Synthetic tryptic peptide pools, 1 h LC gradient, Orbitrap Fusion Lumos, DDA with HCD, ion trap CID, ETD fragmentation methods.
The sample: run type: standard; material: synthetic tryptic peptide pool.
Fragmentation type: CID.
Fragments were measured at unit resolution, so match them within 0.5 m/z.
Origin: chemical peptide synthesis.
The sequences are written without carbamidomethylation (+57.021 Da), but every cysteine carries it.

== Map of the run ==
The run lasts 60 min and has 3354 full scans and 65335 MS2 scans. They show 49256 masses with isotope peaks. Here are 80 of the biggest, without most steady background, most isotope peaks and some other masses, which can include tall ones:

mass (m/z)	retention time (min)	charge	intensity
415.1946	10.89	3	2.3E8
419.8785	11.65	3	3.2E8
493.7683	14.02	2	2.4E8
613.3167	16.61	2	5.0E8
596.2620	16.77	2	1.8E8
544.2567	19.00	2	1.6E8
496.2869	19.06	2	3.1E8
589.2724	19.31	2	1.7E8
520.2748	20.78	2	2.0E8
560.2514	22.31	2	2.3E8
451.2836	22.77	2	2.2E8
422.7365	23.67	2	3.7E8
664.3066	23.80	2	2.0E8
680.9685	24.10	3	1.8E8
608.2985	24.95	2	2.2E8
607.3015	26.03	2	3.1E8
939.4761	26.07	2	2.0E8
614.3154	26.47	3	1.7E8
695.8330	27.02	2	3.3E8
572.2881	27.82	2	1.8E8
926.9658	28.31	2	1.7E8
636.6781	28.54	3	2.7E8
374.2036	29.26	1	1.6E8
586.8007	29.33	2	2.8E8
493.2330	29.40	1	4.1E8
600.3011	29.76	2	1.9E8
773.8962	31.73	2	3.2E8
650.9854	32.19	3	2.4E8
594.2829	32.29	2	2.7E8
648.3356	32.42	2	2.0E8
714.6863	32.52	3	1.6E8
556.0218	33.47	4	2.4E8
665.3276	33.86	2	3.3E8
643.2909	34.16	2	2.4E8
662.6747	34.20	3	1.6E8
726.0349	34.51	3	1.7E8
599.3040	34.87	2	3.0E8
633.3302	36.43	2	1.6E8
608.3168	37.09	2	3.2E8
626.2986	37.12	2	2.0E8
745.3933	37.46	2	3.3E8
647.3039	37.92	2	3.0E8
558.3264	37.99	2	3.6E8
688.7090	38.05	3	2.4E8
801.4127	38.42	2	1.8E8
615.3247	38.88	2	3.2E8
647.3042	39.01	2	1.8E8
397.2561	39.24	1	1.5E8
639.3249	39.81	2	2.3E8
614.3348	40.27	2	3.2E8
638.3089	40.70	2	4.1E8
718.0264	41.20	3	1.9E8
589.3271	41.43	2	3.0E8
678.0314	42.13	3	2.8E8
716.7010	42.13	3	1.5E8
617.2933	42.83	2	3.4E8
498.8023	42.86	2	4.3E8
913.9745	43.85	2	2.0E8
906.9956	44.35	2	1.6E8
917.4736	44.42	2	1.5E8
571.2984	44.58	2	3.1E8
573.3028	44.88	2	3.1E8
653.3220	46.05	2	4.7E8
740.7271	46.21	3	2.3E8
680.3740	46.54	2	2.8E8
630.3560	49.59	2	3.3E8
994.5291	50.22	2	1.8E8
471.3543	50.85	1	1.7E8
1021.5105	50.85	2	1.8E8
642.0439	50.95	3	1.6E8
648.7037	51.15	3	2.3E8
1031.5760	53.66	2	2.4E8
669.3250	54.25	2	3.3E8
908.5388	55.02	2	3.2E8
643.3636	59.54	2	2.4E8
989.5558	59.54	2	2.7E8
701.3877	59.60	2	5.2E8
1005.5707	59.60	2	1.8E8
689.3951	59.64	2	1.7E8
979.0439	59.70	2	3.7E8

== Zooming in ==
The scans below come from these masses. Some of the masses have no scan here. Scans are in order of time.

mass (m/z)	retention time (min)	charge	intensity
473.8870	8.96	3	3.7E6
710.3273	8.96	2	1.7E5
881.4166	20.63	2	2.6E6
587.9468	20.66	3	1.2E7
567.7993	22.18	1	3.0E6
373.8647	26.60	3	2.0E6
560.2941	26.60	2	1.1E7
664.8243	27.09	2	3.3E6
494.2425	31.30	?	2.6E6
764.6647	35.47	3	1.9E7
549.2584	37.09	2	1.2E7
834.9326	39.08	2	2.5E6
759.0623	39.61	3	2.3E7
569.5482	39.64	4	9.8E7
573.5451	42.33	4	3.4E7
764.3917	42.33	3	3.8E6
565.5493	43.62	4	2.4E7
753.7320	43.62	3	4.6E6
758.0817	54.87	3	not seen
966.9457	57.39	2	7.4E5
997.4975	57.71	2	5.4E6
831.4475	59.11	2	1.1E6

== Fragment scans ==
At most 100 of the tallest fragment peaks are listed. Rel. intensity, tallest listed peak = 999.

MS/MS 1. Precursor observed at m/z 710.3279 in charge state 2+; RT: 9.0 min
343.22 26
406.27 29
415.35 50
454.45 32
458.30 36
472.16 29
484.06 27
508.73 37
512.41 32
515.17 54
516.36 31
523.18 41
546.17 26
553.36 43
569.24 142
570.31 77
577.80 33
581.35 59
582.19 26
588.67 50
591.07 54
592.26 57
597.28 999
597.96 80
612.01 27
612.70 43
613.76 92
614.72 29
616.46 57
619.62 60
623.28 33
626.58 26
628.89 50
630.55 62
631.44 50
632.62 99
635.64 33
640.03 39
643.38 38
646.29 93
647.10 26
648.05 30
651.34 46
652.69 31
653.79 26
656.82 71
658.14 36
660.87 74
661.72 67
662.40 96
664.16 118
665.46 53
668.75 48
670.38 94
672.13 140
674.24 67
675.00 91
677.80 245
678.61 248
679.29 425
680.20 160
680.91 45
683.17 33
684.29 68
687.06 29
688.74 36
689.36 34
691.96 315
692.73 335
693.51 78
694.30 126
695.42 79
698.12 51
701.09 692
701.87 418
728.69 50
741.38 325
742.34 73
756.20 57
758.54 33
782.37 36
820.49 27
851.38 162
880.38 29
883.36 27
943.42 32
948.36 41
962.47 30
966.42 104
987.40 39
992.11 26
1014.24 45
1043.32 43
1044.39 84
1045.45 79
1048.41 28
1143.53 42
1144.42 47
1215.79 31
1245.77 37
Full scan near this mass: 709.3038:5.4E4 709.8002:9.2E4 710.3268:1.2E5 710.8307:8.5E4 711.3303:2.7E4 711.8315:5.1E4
Candidate: PEARDGDSSVSSGR 99%
Matched peaks:
406.27	y4
592.26	y6
679.29	y7
851.38	y9
966.42	y10
597.28	y12++
569.24	b5
741.38	b7
948.36	y10-H2O
701.09	precursor-H2O++
680.20	y7 isotope
742.34	b7 isotope

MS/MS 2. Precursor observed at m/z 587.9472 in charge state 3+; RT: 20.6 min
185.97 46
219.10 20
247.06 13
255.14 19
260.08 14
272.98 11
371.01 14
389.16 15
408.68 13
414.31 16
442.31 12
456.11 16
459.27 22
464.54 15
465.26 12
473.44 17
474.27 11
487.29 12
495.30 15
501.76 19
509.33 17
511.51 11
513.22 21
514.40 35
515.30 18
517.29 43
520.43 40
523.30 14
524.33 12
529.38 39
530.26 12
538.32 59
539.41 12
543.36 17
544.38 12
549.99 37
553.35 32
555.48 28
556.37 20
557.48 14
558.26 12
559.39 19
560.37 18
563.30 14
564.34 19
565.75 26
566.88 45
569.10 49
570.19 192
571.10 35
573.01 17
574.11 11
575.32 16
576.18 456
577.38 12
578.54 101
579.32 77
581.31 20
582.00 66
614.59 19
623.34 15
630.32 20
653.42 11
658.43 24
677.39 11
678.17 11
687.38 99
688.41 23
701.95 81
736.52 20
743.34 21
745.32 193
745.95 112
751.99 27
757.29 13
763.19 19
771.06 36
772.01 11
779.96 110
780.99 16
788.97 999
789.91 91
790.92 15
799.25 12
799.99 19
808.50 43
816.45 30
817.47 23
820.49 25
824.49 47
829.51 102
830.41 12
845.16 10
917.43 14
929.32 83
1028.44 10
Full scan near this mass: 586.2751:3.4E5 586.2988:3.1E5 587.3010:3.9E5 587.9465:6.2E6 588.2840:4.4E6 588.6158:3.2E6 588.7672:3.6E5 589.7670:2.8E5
Candidate: NASSSSHSSTEGLQELK 99%
Matched peaks:
517.29	y4
630.32	y5
816.45	y7
459.27	y8++
658.43	y12++
701.95	y13++
745.32	y14++
788.97	y15++
824.49	y16++
185.97	b2
538.32	b11++
566.88	b12++
751.99	b15++
808.50	b16++
779.96	y15-H2O++
929.32	b10-NH3
687.38	y6 or b14++

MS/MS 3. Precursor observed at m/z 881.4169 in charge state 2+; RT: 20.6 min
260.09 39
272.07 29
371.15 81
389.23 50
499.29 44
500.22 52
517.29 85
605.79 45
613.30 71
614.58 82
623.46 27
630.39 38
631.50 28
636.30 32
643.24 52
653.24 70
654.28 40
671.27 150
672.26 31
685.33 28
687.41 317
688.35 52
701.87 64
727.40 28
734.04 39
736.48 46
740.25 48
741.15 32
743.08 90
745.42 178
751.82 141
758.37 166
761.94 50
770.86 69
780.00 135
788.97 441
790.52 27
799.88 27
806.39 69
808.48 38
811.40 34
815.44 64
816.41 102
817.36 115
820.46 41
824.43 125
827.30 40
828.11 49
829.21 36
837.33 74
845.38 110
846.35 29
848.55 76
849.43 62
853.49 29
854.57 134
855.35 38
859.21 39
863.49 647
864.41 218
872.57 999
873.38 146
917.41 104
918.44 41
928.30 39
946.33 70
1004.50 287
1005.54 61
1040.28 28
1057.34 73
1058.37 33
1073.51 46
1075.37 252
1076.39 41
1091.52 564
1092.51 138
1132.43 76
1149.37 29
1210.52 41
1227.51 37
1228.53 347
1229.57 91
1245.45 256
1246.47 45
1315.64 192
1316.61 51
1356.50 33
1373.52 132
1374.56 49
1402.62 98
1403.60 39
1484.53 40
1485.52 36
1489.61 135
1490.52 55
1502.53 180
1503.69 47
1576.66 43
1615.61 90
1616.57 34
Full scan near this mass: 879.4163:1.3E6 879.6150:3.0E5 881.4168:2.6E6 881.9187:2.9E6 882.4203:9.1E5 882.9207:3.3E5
The same neutral mass as scan 2, in a different charge state and at about the same time. Shared peaks include scan 2's b15++, y4, y5, y7, y13++, y14++, y15++ and y16++.
Candidate: NASSSSHSSTEGLQELK 99%
Matched peaks:
260.09	y2
389.23	y3
517.29	y4
630.39	y5
687.41	y6
816.41	y7
917.41	y8
1004.50	y9
1091.52	y10
1228.53	y11
1315.64	y12
1402.62	y13
701.87	y13++
1489.61	y14
745.42	y14++
1576.66	y15
788.97	y15++
824.43	y16++
671.27	b7
758.37	b8
845.38	b9
946.33	b10
1075.37	b11
1132.43	b12
1245.45	b13
1373.52	b14
1502.53	b15
751.82	b15++
1615.61	b16
371.15	y3-H2O
499.29	y4-H2O
500.22	y4-NH3
613.30	y5-NH3
1073.51	y10-H2O
1210.52	y11-H2O
780.00	y15-H2O++
653.24	b7-H2O
740.25	b8-H2O
827.30	b9-H2O
928.30	b10-H2O
1057.34	b11-H2O
1227.51	b13-H2O
1356.50	b14-NH3
1484.53	b15-H2O
643.24	a7
872.57	precursor-H2O++
672.26	b7 isotope
688.35	y6 isotope
846.35	b9 isotope
1005.54	y9 isotope
1076.39	b11 isotope
1092.51	y10 isotope
1229.57	y11 isotope
1246.47	b13 isotope
1316.61	y12 isotope
1374.56	b14 isotope
1403.60	y13 isotope
1490.52	y14 isotope
1503.69	b15 isotope
1616.57	b16 isotope

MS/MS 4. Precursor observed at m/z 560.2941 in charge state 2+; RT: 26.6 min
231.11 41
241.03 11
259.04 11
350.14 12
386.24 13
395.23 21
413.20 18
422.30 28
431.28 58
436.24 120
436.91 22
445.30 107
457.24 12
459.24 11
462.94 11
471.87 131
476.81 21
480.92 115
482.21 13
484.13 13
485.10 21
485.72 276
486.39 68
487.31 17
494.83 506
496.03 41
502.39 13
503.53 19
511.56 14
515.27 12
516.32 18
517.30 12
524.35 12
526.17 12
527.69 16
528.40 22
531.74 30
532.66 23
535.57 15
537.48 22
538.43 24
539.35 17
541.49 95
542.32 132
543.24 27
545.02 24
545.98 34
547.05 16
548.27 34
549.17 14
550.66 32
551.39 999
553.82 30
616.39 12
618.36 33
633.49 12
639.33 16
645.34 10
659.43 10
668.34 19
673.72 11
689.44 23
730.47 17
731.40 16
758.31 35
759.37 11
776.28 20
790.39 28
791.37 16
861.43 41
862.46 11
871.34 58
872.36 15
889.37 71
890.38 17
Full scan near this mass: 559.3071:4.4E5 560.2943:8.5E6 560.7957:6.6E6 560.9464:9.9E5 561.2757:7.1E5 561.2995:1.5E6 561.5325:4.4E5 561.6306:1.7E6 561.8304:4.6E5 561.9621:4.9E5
Candidate: EEATAHHLVL 99%
Matched peaks:
618.36	y5
689.44	y6
790.39	y7
861.43	y8
776.28	b7
889.37	b8
445.30	b8++
494.83	b9++
758.31	b7-H2O
871.34	b8-H2O
436.24	b8-H2O++
485.72	b9-H2O++
551.39	precursor-H2O++
759.37	b7-H2O isotope
791.37	y7 isotope
862.46	y8 isotope
872.36	b8-H2O isotope
890.38	b8 isotope

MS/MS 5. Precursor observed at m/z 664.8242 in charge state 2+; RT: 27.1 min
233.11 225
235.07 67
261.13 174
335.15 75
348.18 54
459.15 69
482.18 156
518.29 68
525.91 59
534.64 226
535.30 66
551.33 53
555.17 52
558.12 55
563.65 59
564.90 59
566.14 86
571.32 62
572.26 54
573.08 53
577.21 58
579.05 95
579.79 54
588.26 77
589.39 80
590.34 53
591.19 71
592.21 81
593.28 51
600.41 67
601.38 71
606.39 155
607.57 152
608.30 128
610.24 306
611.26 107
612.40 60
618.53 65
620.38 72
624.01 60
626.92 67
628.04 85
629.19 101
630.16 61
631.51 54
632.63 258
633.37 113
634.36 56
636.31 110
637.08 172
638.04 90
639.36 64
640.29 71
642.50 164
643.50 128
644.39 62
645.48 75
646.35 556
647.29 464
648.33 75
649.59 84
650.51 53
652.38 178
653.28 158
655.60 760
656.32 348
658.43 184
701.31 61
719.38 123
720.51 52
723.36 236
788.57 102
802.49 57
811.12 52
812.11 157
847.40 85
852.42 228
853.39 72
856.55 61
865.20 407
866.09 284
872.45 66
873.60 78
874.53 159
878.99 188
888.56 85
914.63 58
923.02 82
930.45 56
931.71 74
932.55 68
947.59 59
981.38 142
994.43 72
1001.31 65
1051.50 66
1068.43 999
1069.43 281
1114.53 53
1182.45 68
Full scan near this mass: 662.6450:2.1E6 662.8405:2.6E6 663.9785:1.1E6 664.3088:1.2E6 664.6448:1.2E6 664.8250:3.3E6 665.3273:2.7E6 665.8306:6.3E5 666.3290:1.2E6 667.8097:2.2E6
Candidate: FISEEIQM[+15.9949]STK 99%
Matched peaks:
335.15	y3
482.18	y4
610.24	y5
723.36	y6
852.42	y7
981.38	y8
1068.43	y9
534.64	y9++
261.13	b2
348.18	b3
606.39	b5
719.38	b6
847.40	b7
994.43	b8
1182.45	b10
592.21	y5-H2O
1051.50	y9-NH3
459.15	b4-H2O
588.26	b5-H2O
701.31	b6-H2O
233.11	a2
655.60	precursor-H2O++
611.26	y5 isotope
720.51	b6 isotope
853.39	y7 isotope
1069.43	y9 isotope

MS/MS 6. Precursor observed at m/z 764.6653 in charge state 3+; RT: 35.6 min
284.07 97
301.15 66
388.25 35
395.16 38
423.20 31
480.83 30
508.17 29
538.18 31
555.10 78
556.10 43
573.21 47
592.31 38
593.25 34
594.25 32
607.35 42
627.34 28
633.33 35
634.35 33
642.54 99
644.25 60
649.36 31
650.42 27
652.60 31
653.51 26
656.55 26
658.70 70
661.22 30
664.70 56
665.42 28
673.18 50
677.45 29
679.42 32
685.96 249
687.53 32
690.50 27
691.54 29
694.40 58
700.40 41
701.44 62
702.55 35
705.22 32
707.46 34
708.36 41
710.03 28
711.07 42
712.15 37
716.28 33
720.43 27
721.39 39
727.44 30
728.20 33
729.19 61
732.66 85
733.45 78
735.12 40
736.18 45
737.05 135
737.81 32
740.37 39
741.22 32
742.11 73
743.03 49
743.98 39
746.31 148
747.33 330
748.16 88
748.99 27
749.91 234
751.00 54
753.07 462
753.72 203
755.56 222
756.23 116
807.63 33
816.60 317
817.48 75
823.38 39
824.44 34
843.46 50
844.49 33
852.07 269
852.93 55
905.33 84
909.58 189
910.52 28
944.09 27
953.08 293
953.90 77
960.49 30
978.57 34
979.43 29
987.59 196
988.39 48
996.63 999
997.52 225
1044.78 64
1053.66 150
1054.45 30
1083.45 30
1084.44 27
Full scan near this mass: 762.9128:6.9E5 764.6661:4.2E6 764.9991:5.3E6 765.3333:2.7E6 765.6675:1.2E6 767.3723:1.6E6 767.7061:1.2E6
Candidate: WNSSDANFSCYHESVLGYR 99%
Matched peaks:
395.16	y3
607.35	y5
694.40	y6
823.38	y7
960.49	y8
642.54	y10++
685.96	y11++
816.60	y13++
852.07	y14++
909.58	y15++
953.08	y16++
996.63	y17++
1053.66	y18++
301.15	b2
388.25	b3
661.22	b6
987.59	y17-H2O++
284.07	b2-NH3
905.33	b8-NH3
747.33	a7

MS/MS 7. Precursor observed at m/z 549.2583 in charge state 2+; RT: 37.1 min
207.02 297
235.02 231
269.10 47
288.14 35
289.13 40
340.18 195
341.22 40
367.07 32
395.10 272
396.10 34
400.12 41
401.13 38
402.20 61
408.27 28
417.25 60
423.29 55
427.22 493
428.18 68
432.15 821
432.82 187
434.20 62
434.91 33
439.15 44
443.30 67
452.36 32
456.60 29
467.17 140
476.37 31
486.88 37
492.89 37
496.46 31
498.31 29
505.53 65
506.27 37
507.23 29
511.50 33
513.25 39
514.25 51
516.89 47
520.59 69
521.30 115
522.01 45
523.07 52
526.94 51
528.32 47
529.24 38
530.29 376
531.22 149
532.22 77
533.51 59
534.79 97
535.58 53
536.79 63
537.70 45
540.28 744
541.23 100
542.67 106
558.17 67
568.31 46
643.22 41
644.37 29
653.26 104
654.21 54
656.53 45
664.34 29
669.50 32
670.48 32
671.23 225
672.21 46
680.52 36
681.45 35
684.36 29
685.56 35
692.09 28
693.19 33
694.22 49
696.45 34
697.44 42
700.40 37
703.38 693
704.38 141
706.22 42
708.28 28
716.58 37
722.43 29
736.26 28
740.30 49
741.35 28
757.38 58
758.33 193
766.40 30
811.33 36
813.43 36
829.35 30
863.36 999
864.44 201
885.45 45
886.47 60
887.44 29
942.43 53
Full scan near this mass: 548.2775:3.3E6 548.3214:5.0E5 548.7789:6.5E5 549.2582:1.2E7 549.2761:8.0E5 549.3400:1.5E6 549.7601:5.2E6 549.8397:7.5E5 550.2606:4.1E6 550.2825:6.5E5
Candidate: SFCYISALH 99%
Matched peaks:
269.10	y2
340.18	y3
427.22	y4
703.38	y6
863.36	y7
432.15	y7++
235.02	b2
395.10	b3
558.17	b4
671.23	b5
758.33	b6
829.35	b7
942.43	b8
653.26	b5-H2O
740.30	b6-H2O
811.33	b7-H2O
207.02	a2
367.07	a3
396.10	b3 isotope
428.18	y4 isotope
654.21	b5-H2O isotope
672.21	b5 isotope
704.38	y6 isotope
741.35	b6-H2O isotope
864.44	y7 isotope

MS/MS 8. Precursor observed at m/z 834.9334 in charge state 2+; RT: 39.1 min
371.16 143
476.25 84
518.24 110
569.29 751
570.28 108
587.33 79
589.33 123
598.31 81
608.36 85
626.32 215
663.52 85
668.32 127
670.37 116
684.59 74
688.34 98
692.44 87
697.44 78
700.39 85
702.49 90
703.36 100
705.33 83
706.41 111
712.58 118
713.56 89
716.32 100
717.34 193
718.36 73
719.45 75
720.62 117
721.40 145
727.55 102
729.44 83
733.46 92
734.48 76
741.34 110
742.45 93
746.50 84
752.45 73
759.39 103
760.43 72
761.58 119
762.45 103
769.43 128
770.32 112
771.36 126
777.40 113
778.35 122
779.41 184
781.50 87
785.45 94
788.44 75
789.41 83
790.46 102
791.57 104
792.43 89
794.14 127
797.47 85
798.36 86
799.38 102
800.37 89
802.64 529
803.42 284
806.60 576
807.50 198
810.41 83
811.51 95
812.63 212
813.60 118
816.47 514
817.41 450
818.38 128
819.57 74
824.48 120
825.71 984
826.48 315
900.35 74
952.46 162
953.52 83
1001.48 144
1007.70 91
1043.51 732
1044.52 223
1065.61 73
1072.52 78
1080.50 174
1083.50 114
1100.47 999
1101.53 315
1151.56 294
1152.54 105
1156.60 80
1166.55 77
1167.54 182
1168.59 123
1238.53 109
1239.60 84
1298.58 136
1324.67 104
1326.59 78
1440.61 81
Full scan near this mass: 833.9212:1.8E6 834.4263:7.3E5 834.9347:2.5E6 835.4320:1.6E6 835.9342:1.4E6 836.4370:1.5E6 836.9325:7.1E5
Candidate: CPLFAQQRVPEGGPL 99%
Matched peaks:
569.29	y6
668.32	y7
824.48	y8
952.46	y9
1080.50	y10
1151.56	y11
1298.58	y12
706.41	y13++
371.16	b3
518.24	b4
589.33	b5
717.34	b6
1001.48	b8
1100.47	b9
1326.59	b11
1440.61	b13
697.44	y13-H2O++
1083.50	b9-NH3
1072.52	a9
825.71	precursor-H2O++
570.28	y6 isotope
718.36	b6 isotope
953.52	y9 isotope
1101.53	b9 isotope
1152.54	y11 isotope

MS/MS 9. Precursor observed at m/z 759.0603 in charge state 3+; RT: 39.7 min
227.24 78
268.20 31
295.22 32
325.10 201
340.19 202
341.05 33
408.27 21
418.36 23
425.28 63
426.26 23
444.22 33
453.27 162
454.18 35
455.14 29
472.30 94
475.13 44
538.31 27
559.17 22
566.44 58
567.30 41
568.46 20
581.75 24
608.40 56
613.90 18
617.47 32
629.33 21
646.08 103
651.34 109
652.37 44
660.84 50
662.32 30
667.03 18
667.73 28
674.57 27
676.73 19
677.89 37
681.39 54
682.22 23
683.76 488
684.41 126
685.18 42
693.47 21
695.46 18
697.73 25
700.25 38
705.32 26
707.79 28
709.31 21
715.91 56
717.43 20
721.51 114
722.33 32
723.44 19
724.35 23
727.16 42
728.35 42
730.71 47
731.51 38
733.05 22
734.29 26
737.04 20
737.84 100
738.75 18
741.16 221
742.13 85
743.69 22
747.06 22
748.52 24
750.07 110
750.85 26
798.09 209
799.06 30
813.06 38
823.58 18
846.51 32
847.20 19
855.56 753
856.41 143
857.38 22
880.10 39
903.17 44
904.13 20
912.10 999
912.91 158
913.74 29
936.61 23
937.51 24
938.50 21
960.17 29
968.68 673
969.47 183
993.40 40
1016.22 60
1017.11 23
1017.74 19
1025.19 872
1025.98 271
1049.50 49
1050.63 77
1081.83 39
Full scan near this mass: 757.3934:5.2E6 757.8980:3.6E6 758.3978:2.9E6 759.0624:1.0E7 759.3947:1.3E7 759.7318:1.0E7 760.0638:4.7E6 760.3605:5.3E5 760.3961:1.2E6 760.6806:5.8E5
Candidate: ILLLIDNCSAHNM[+15.9949]LPHLER 98%
Matched peaks:
651.34	y5
741.16	y12++
798.09	y13++
855.56	y14++
912.10	y15++
968.68	y16++
646.08	y16+++
1025.19	y17++
683.76	y17+++
721.51	y18+++
227.24	b2
340.19	b3
453.27	b4
566.44	b5
681.39	b6
454.18	b4 isotope
652.37	y5 isotope
682.22	b6 isotope

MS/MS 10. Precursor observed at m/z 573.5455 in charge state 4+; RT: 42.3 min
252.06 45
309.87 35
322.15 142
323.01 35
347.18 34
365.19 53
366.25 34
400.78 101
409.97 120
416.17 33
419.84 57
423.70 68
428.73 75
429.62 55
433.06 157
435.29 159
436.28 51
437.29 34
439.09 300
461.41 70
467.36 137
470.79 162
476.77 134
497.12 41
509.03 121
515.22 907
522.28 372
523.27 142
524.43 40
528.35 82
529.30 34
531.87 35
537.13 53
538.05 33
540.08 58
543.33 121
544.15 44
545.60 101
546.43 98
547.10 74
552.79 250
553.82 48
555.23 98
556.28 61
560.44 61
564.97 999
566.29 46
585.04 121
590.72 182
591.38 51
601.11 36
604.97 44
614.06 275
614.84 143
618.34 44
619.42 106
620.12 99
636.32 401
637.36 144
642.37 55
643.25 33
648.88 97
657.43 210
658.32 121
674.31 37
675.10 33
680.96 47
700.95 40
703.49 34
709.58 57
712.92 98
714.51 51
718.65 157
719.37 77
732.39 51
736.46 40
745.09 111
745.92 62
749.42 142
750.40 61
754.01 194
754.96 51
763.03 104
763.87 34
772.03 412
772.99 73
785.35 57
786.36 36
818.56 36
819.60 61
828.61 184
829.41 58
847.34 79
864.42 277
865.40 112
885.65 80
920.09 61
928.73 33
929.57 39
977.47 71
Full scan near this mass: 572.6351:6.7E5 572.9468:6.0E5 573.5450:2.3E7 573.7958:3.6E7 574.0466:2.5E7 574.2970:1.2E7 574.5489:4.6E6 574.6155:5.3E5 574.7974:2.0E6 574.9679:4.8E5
Candidate: HNIYEKAFSHSLDLNSIFR 99%
Matched peaks:
322.15	y2
435.29	y3
522.28	y4
636.32	y5
749.42	y6
864.42	y7
977.47	y8
754.01	y13++
252.06	b2
365.19	b3
528.35	b4
785.35	b6
772.03	b13++
515.22	b13+++
828.61	b14++
618.34	y5-H2O
732.39	y6-NH3
347.18	b3-H2O
648.88	b11-H2O++
763.03	b13-H2O++
545.60	b9++ or y14+++
718.65	y12++ or y18+++
436.28	y3 isotope
523.27	y4 isotope
529.30	b4 isotope
637.36	y5 isotope
750.40	y6 isotope
786.36	b6 isotope
865.40	y7 isotope

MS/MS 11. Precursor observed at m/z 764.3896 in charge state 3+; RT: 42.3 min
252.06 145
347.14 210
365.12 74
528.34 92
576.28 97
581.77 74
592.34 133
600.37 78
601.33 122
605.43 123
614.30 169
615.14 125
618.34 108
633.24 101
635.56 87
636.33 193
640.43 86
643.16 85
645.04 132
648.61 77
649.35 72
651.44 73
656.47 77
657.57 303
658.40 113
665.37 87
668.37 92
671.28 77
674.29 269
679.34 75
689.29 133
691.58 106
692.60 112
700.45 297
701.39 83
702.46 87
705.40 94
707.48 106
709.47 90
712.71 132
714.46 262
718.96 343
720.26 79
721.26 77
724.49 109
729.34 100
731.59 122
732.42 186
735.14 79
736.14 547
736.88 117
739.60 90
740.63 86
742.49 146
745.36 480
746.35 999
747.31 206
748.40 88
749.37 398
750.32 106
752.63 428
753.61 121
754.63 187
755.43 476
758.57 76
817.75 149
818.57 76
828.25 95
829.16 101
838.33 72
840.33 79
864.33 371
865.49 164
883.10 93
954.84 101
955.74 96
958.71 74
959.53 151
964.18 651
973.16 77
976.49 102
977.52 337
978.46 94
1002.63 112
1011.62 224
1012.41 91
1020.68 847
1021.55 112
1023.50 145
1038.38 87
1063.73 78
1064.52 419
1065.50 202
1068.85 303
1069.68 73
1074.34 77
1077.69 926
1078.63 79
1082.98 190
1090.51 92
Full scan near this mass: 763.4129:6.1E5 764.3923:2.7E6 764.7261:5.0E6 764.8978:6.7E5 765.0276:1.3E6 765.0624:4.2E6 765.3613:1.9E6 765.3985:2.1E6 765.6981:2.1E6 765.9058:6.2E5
The same neutral mass as scan 10, in a different charge state and at about the same time. Shared peaks include that scan's b2, b3, y5, y6, y7 and y8.
Candidate: HNIYEKAFSHSLDLNSIFR 99%
Matched peaks:
636.33	y5
749.37	y6
864.33	y7
977.52	y8
1064.52	y9
601.33	y10++
645.04	y11++
964.18	y16++
1020.68	y17++
1077.69	y18++
252.06	b2
365.12	b3
1090.51	b9
614.30	b10++
714.46	b12++
618.34	y5-H2O
732.42	y6-NH3
959.53	y8-H2O
347.14	b3-H2O
838.33	b7-H2O
657.57	b17+++ or b11++
758.57	precursor-H2O+++
750.32	y6 isotope
865.49	y7 isotope
978.46	y8 isotope
1065.50	y9 isotope

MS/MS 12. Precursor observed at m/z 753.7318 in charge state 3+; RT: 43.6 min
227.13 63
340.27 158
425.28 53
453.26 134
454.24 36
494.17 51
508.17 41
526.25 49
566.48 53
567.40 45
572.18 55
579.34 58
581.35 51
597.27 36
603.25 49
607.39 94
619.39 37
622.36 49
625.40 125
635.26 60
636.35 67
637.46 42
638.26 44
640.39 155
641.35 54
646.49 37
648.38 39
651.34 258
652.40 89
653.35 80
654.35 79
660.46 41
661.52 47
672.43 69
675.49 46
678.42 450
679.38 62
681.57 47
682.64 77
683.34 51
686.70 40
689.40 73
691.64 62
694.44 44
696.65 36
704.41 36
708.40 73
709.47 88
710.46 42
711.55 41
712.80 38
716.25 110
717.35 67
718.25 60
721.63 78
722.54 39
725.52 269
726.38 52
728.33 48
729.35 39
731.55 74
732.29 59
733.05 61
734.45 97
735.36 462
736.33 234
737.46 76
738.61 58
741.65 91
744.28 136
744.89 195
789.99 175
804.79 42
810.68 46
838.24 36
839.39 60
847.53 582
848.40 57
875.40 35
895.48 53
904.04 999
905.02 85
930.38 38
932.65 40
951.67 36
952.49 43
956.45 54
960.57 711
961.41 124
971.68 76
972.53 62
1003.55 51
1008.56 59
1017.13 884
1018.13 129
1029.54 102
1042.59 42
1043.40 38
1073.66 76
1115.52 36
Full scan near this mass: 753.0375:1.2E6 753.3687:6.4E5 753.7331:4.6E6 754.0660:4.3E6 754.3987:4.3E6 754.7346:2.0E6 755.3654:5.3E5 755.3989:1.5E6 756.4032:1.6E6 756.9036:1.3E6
Relative to scan 9, the neutral mass is about 15.99 Da lighter. Recurring here: that scan's b2, b3, b4, b5, b6 and y5. Shifted by that mass, divided by the ion's charge: that scan's y13++ to 789.99, y14++ to 847.53, y15++ to 904.04, y16++ to 960.57, y17++ to 1017.13.
Candidate: ILLLIDNCSAHNMLPHLER 99%
Matched peaks:
651.34	y5
895.48	y7
789.99	y13++
847.53	y14++
904.04	y15++
960.57	y16++
1017.13	y17++
678.42	y17+++
716.25	y18+++
227.13	b2
340.27	b3
453.26	b4
566.48	b5
681.57	b6
1042.59	b9
454.24	b4 isotope
652.40	y5 isotope

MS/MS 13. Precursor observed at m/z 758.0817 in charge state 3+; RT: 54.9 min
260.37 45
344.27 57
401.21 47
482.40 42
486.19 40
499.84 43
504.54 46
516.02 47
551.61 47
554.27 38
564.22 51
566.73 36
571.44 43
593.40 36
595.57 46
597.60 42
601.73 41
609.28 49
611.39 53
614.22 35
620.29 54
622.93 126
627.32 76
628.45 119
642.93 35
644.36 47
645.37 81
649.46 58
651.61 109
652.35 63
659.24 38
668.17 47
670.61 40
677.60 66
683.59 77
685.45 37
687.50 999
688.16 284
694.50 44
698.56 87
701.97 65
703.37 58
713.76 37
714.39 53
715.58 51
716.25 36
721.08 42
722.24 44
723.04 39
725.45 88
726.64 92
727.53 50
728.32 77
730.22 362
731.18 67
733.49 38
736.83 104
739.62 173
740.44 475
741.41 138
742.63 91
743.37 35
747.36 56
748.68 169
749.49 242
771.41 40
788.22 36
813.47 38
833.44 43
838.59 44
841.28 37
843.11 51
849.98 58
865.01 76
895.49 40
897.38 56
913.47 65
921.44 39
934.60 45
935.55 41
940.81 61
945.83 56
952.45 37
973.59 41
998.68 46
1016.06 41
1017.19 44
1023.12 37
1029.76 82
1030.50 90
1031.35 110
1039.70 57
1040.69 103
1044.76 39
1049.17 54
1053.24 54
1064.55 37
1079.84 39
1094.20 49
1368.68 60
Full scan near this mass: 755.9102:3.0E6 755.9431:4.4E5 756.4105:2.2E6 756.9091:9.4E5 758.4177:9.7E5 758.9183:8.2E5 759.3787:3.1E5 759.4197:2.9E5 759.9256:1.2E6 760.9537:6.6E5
Candidate: none found

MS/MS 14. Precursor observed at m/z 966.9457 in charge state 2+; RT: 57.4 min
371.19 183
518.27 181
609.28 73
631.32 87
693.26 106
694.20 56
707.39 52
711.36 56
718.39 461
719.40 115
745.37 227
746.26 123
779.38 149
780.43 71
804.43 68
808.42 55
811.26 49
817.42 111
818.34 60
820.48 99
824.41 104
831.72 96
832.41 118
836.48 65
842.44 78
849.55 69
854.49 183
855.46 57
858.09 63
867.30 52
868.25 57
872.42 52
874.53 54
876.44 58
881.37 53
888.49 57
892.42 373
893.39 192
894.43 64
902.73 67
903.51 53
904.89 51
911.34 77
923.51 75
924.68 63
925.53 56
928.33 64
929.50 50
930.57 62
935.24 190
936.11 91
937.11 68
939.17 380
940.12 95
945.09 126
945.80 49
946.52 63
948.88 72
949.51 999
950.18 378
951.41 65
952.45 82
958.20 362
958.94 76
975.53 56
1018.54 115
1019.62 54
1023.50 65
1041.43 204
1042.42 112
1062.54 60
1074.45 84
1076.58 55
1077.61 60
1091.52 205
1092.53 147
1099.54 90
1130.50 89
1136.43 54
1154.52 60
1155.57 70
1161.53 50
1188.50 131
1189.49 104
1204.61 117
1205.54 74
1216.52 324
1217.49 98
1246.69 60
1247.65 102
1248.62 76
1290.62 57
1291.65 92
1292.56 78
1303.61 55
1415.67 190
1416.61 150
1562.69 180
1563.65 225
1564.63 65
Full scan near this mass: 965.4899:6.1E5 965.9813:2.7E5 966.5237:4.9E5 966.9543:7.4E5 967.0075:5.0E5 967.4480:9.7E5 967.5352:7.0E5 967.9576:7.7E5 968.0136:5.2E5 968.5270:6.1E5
Candidate: AFYEMSLQAFNIFSQH 90%
Matched peaks:
371.19	y3
518.27	y4
631.32	y5
745.37	y6
892.42	y7
1091.52	y9
1204.61	y10
1291.65	y11
858.09	y14++
842.44	b7
1041.43	b9
1188.50	b10
1415.67	b12
1562.69	b13
946.52	y8-NH3
1074.45	y9-NH3
711.36	b6-H2O
824.41	b7-H2O
952.45	b8-H2O
1023.50	b9-H2O
958.20	precursor-H2O++
746.26	y6 isotope
893.39	y7 isotope
1042.42	b9 isotope
1092.53	y9 isotope
1189.49	b10 isotope
1205.54	y10 isotope
1292.56	y11 isotope
1416.61	b12 isotope

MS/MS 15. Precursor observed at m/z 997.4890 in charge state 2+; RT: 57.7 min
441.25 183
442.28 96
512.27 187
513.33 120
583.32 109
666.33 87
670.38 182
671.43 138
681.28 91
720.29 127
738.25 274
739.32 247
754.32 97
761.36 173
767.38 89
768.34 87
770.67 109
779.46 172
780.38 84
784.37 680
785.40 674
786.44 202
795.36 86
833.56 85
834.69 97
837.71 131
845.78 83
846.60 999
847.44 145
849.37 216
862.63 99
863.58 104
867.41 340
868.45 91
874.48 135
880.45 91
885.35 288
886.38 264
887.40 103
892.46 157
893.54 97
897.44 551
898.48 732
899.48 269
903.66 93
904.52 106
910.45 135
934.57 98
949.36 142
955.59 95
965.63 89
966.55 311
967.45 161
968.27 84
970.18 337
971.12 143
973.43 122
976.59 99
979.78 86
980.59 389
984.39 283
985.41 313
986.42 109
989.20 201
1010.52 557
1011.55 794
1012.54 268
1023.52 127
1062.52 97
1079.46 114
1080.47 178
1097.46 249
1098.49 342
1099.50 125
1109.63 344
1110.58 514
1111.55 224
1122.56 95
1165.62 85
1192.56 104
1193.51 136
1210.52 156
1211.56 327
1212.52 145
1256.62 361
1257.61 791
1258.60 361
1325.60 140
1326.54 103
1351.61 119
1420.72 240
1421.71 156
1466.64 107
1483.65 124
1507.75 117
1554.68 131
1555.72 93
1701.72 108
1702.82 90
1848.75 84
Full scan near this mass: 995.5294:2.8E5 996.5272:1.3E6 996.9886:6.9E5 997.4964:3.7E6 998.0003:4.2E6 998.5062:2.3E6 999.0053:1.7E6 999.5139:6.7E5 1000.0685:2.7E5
Candidate: TDPSSSYFVILNSAAFFK 90%
Matched peaks:
441.25	y3
512.27	y4
583.32	y5
670.38	y6
784.37	y7
897.44	y8
1010.52	y9
1109.63	y10
1256.62	y11
738.25	b7
885.35	b8
984.39	b9
1097.46	b10
1210.52	b11
767.38	y7-NH3
720.29	b7-H2O
867.41	b8-H2O
1079.46	b10-H2O
1192.56	b11-H2O
880.45	y8-NH3 or y16-H2O++
868.45	b8-H2O isotope

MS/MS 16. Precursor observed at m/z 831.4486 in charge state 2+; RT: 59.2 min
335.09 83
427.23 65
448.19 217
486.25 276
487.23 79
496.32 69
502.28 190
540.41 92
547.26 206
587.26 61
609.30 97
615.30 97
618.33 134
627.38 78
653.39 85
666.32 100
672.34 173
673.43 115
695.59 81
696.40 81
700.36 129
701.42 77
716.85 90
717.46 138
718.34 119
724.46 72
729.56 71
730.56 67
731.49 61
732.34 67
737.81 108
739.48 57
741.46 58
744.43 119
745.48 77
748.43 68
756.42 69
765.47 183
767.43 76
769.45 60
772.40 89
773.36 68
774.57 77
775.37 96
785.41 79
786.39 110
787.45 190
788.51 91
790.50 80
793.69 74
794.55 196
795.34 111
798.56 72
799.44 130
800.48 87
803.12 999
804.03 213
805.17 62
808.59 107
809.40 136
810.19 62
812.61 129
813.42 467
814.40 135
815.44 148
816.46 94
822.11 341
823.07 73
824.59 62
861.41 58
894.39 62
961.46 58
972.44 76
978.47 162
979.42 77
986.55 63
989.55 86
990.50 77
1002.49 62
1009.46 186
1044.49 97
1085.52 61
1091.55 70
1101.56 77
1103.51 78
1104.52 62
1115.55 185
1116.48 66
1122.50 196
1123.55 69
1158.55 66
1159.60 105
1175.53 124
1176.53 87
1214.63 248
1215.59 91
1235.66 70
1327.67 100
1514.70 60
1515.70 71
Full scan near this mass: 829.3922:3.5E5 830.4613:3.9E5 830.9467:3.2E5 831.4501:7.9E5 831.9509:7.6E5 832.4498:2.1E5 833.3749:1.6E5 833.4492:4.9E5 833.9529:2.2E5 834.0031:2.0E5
Candidate: AELLILDEFAVLCR 99%
Matched peaks:
335.09	y2
448.19	y3
547.26	y4
618.33	y5
765.47	y6
894.39	y7
1009.46	y8
1122.50	y9
1235.66	y10
427.23	b4
540.41	b5
653.39	b6
1044.49	b9
1115.55	b10
1214.63	b11
1327.67	b12
748.43	y6-NH3
822.11	precursor-H2O++
1116.48	b10 isotope
1123.55	y9 isotope
1215.59	b11 isotope

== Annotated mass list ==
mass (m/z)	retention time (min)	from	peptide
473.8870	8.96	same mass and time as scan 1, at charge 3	PEARDGDSSVSSGR
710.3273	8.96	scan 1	PEARDGDSSVSSGR
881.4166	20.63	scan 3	NASSSSHSSTEGLQELK
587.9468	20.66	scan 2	NASSSSHSSTEGLQELK
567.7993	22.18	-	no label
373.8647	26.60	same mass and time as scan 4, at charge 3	EEATAHHLVL
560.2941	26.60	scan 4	EEATAHHLVL
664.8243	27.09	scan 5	FISEEIQM[+15.9949]STK
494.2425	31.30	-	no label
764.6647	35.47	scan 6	WNSSDANFSCYHESVLGYR
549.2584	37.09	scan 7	SFCYISALH
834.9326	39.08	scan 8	CPLFAQQRVPEGGPL
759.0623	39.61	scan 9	ILLLIDNCSAHNM[+15.9949]LPHLER
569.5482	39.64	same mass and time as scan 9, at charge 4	ILLLIDNCSAHNM[+15.9949]LPHLER
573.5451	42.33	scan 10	HNIYEKAFSHSLDLNSIFR
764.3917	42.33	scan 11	HNIYEKAFSHSLDLNSIFR
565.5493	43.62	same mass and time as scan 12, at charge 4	ILLLIDNCSAHNMLPHLER
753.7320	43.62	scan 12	ILLLIDNCSAHNMLPHLER
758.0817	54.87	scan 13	no label
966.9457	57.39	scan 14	AFYEMSLQAFNIFSQH
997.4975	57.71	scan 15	TDPSSSYFVILNSAAFFK
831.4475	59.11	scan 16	AELLILDEFAVLCR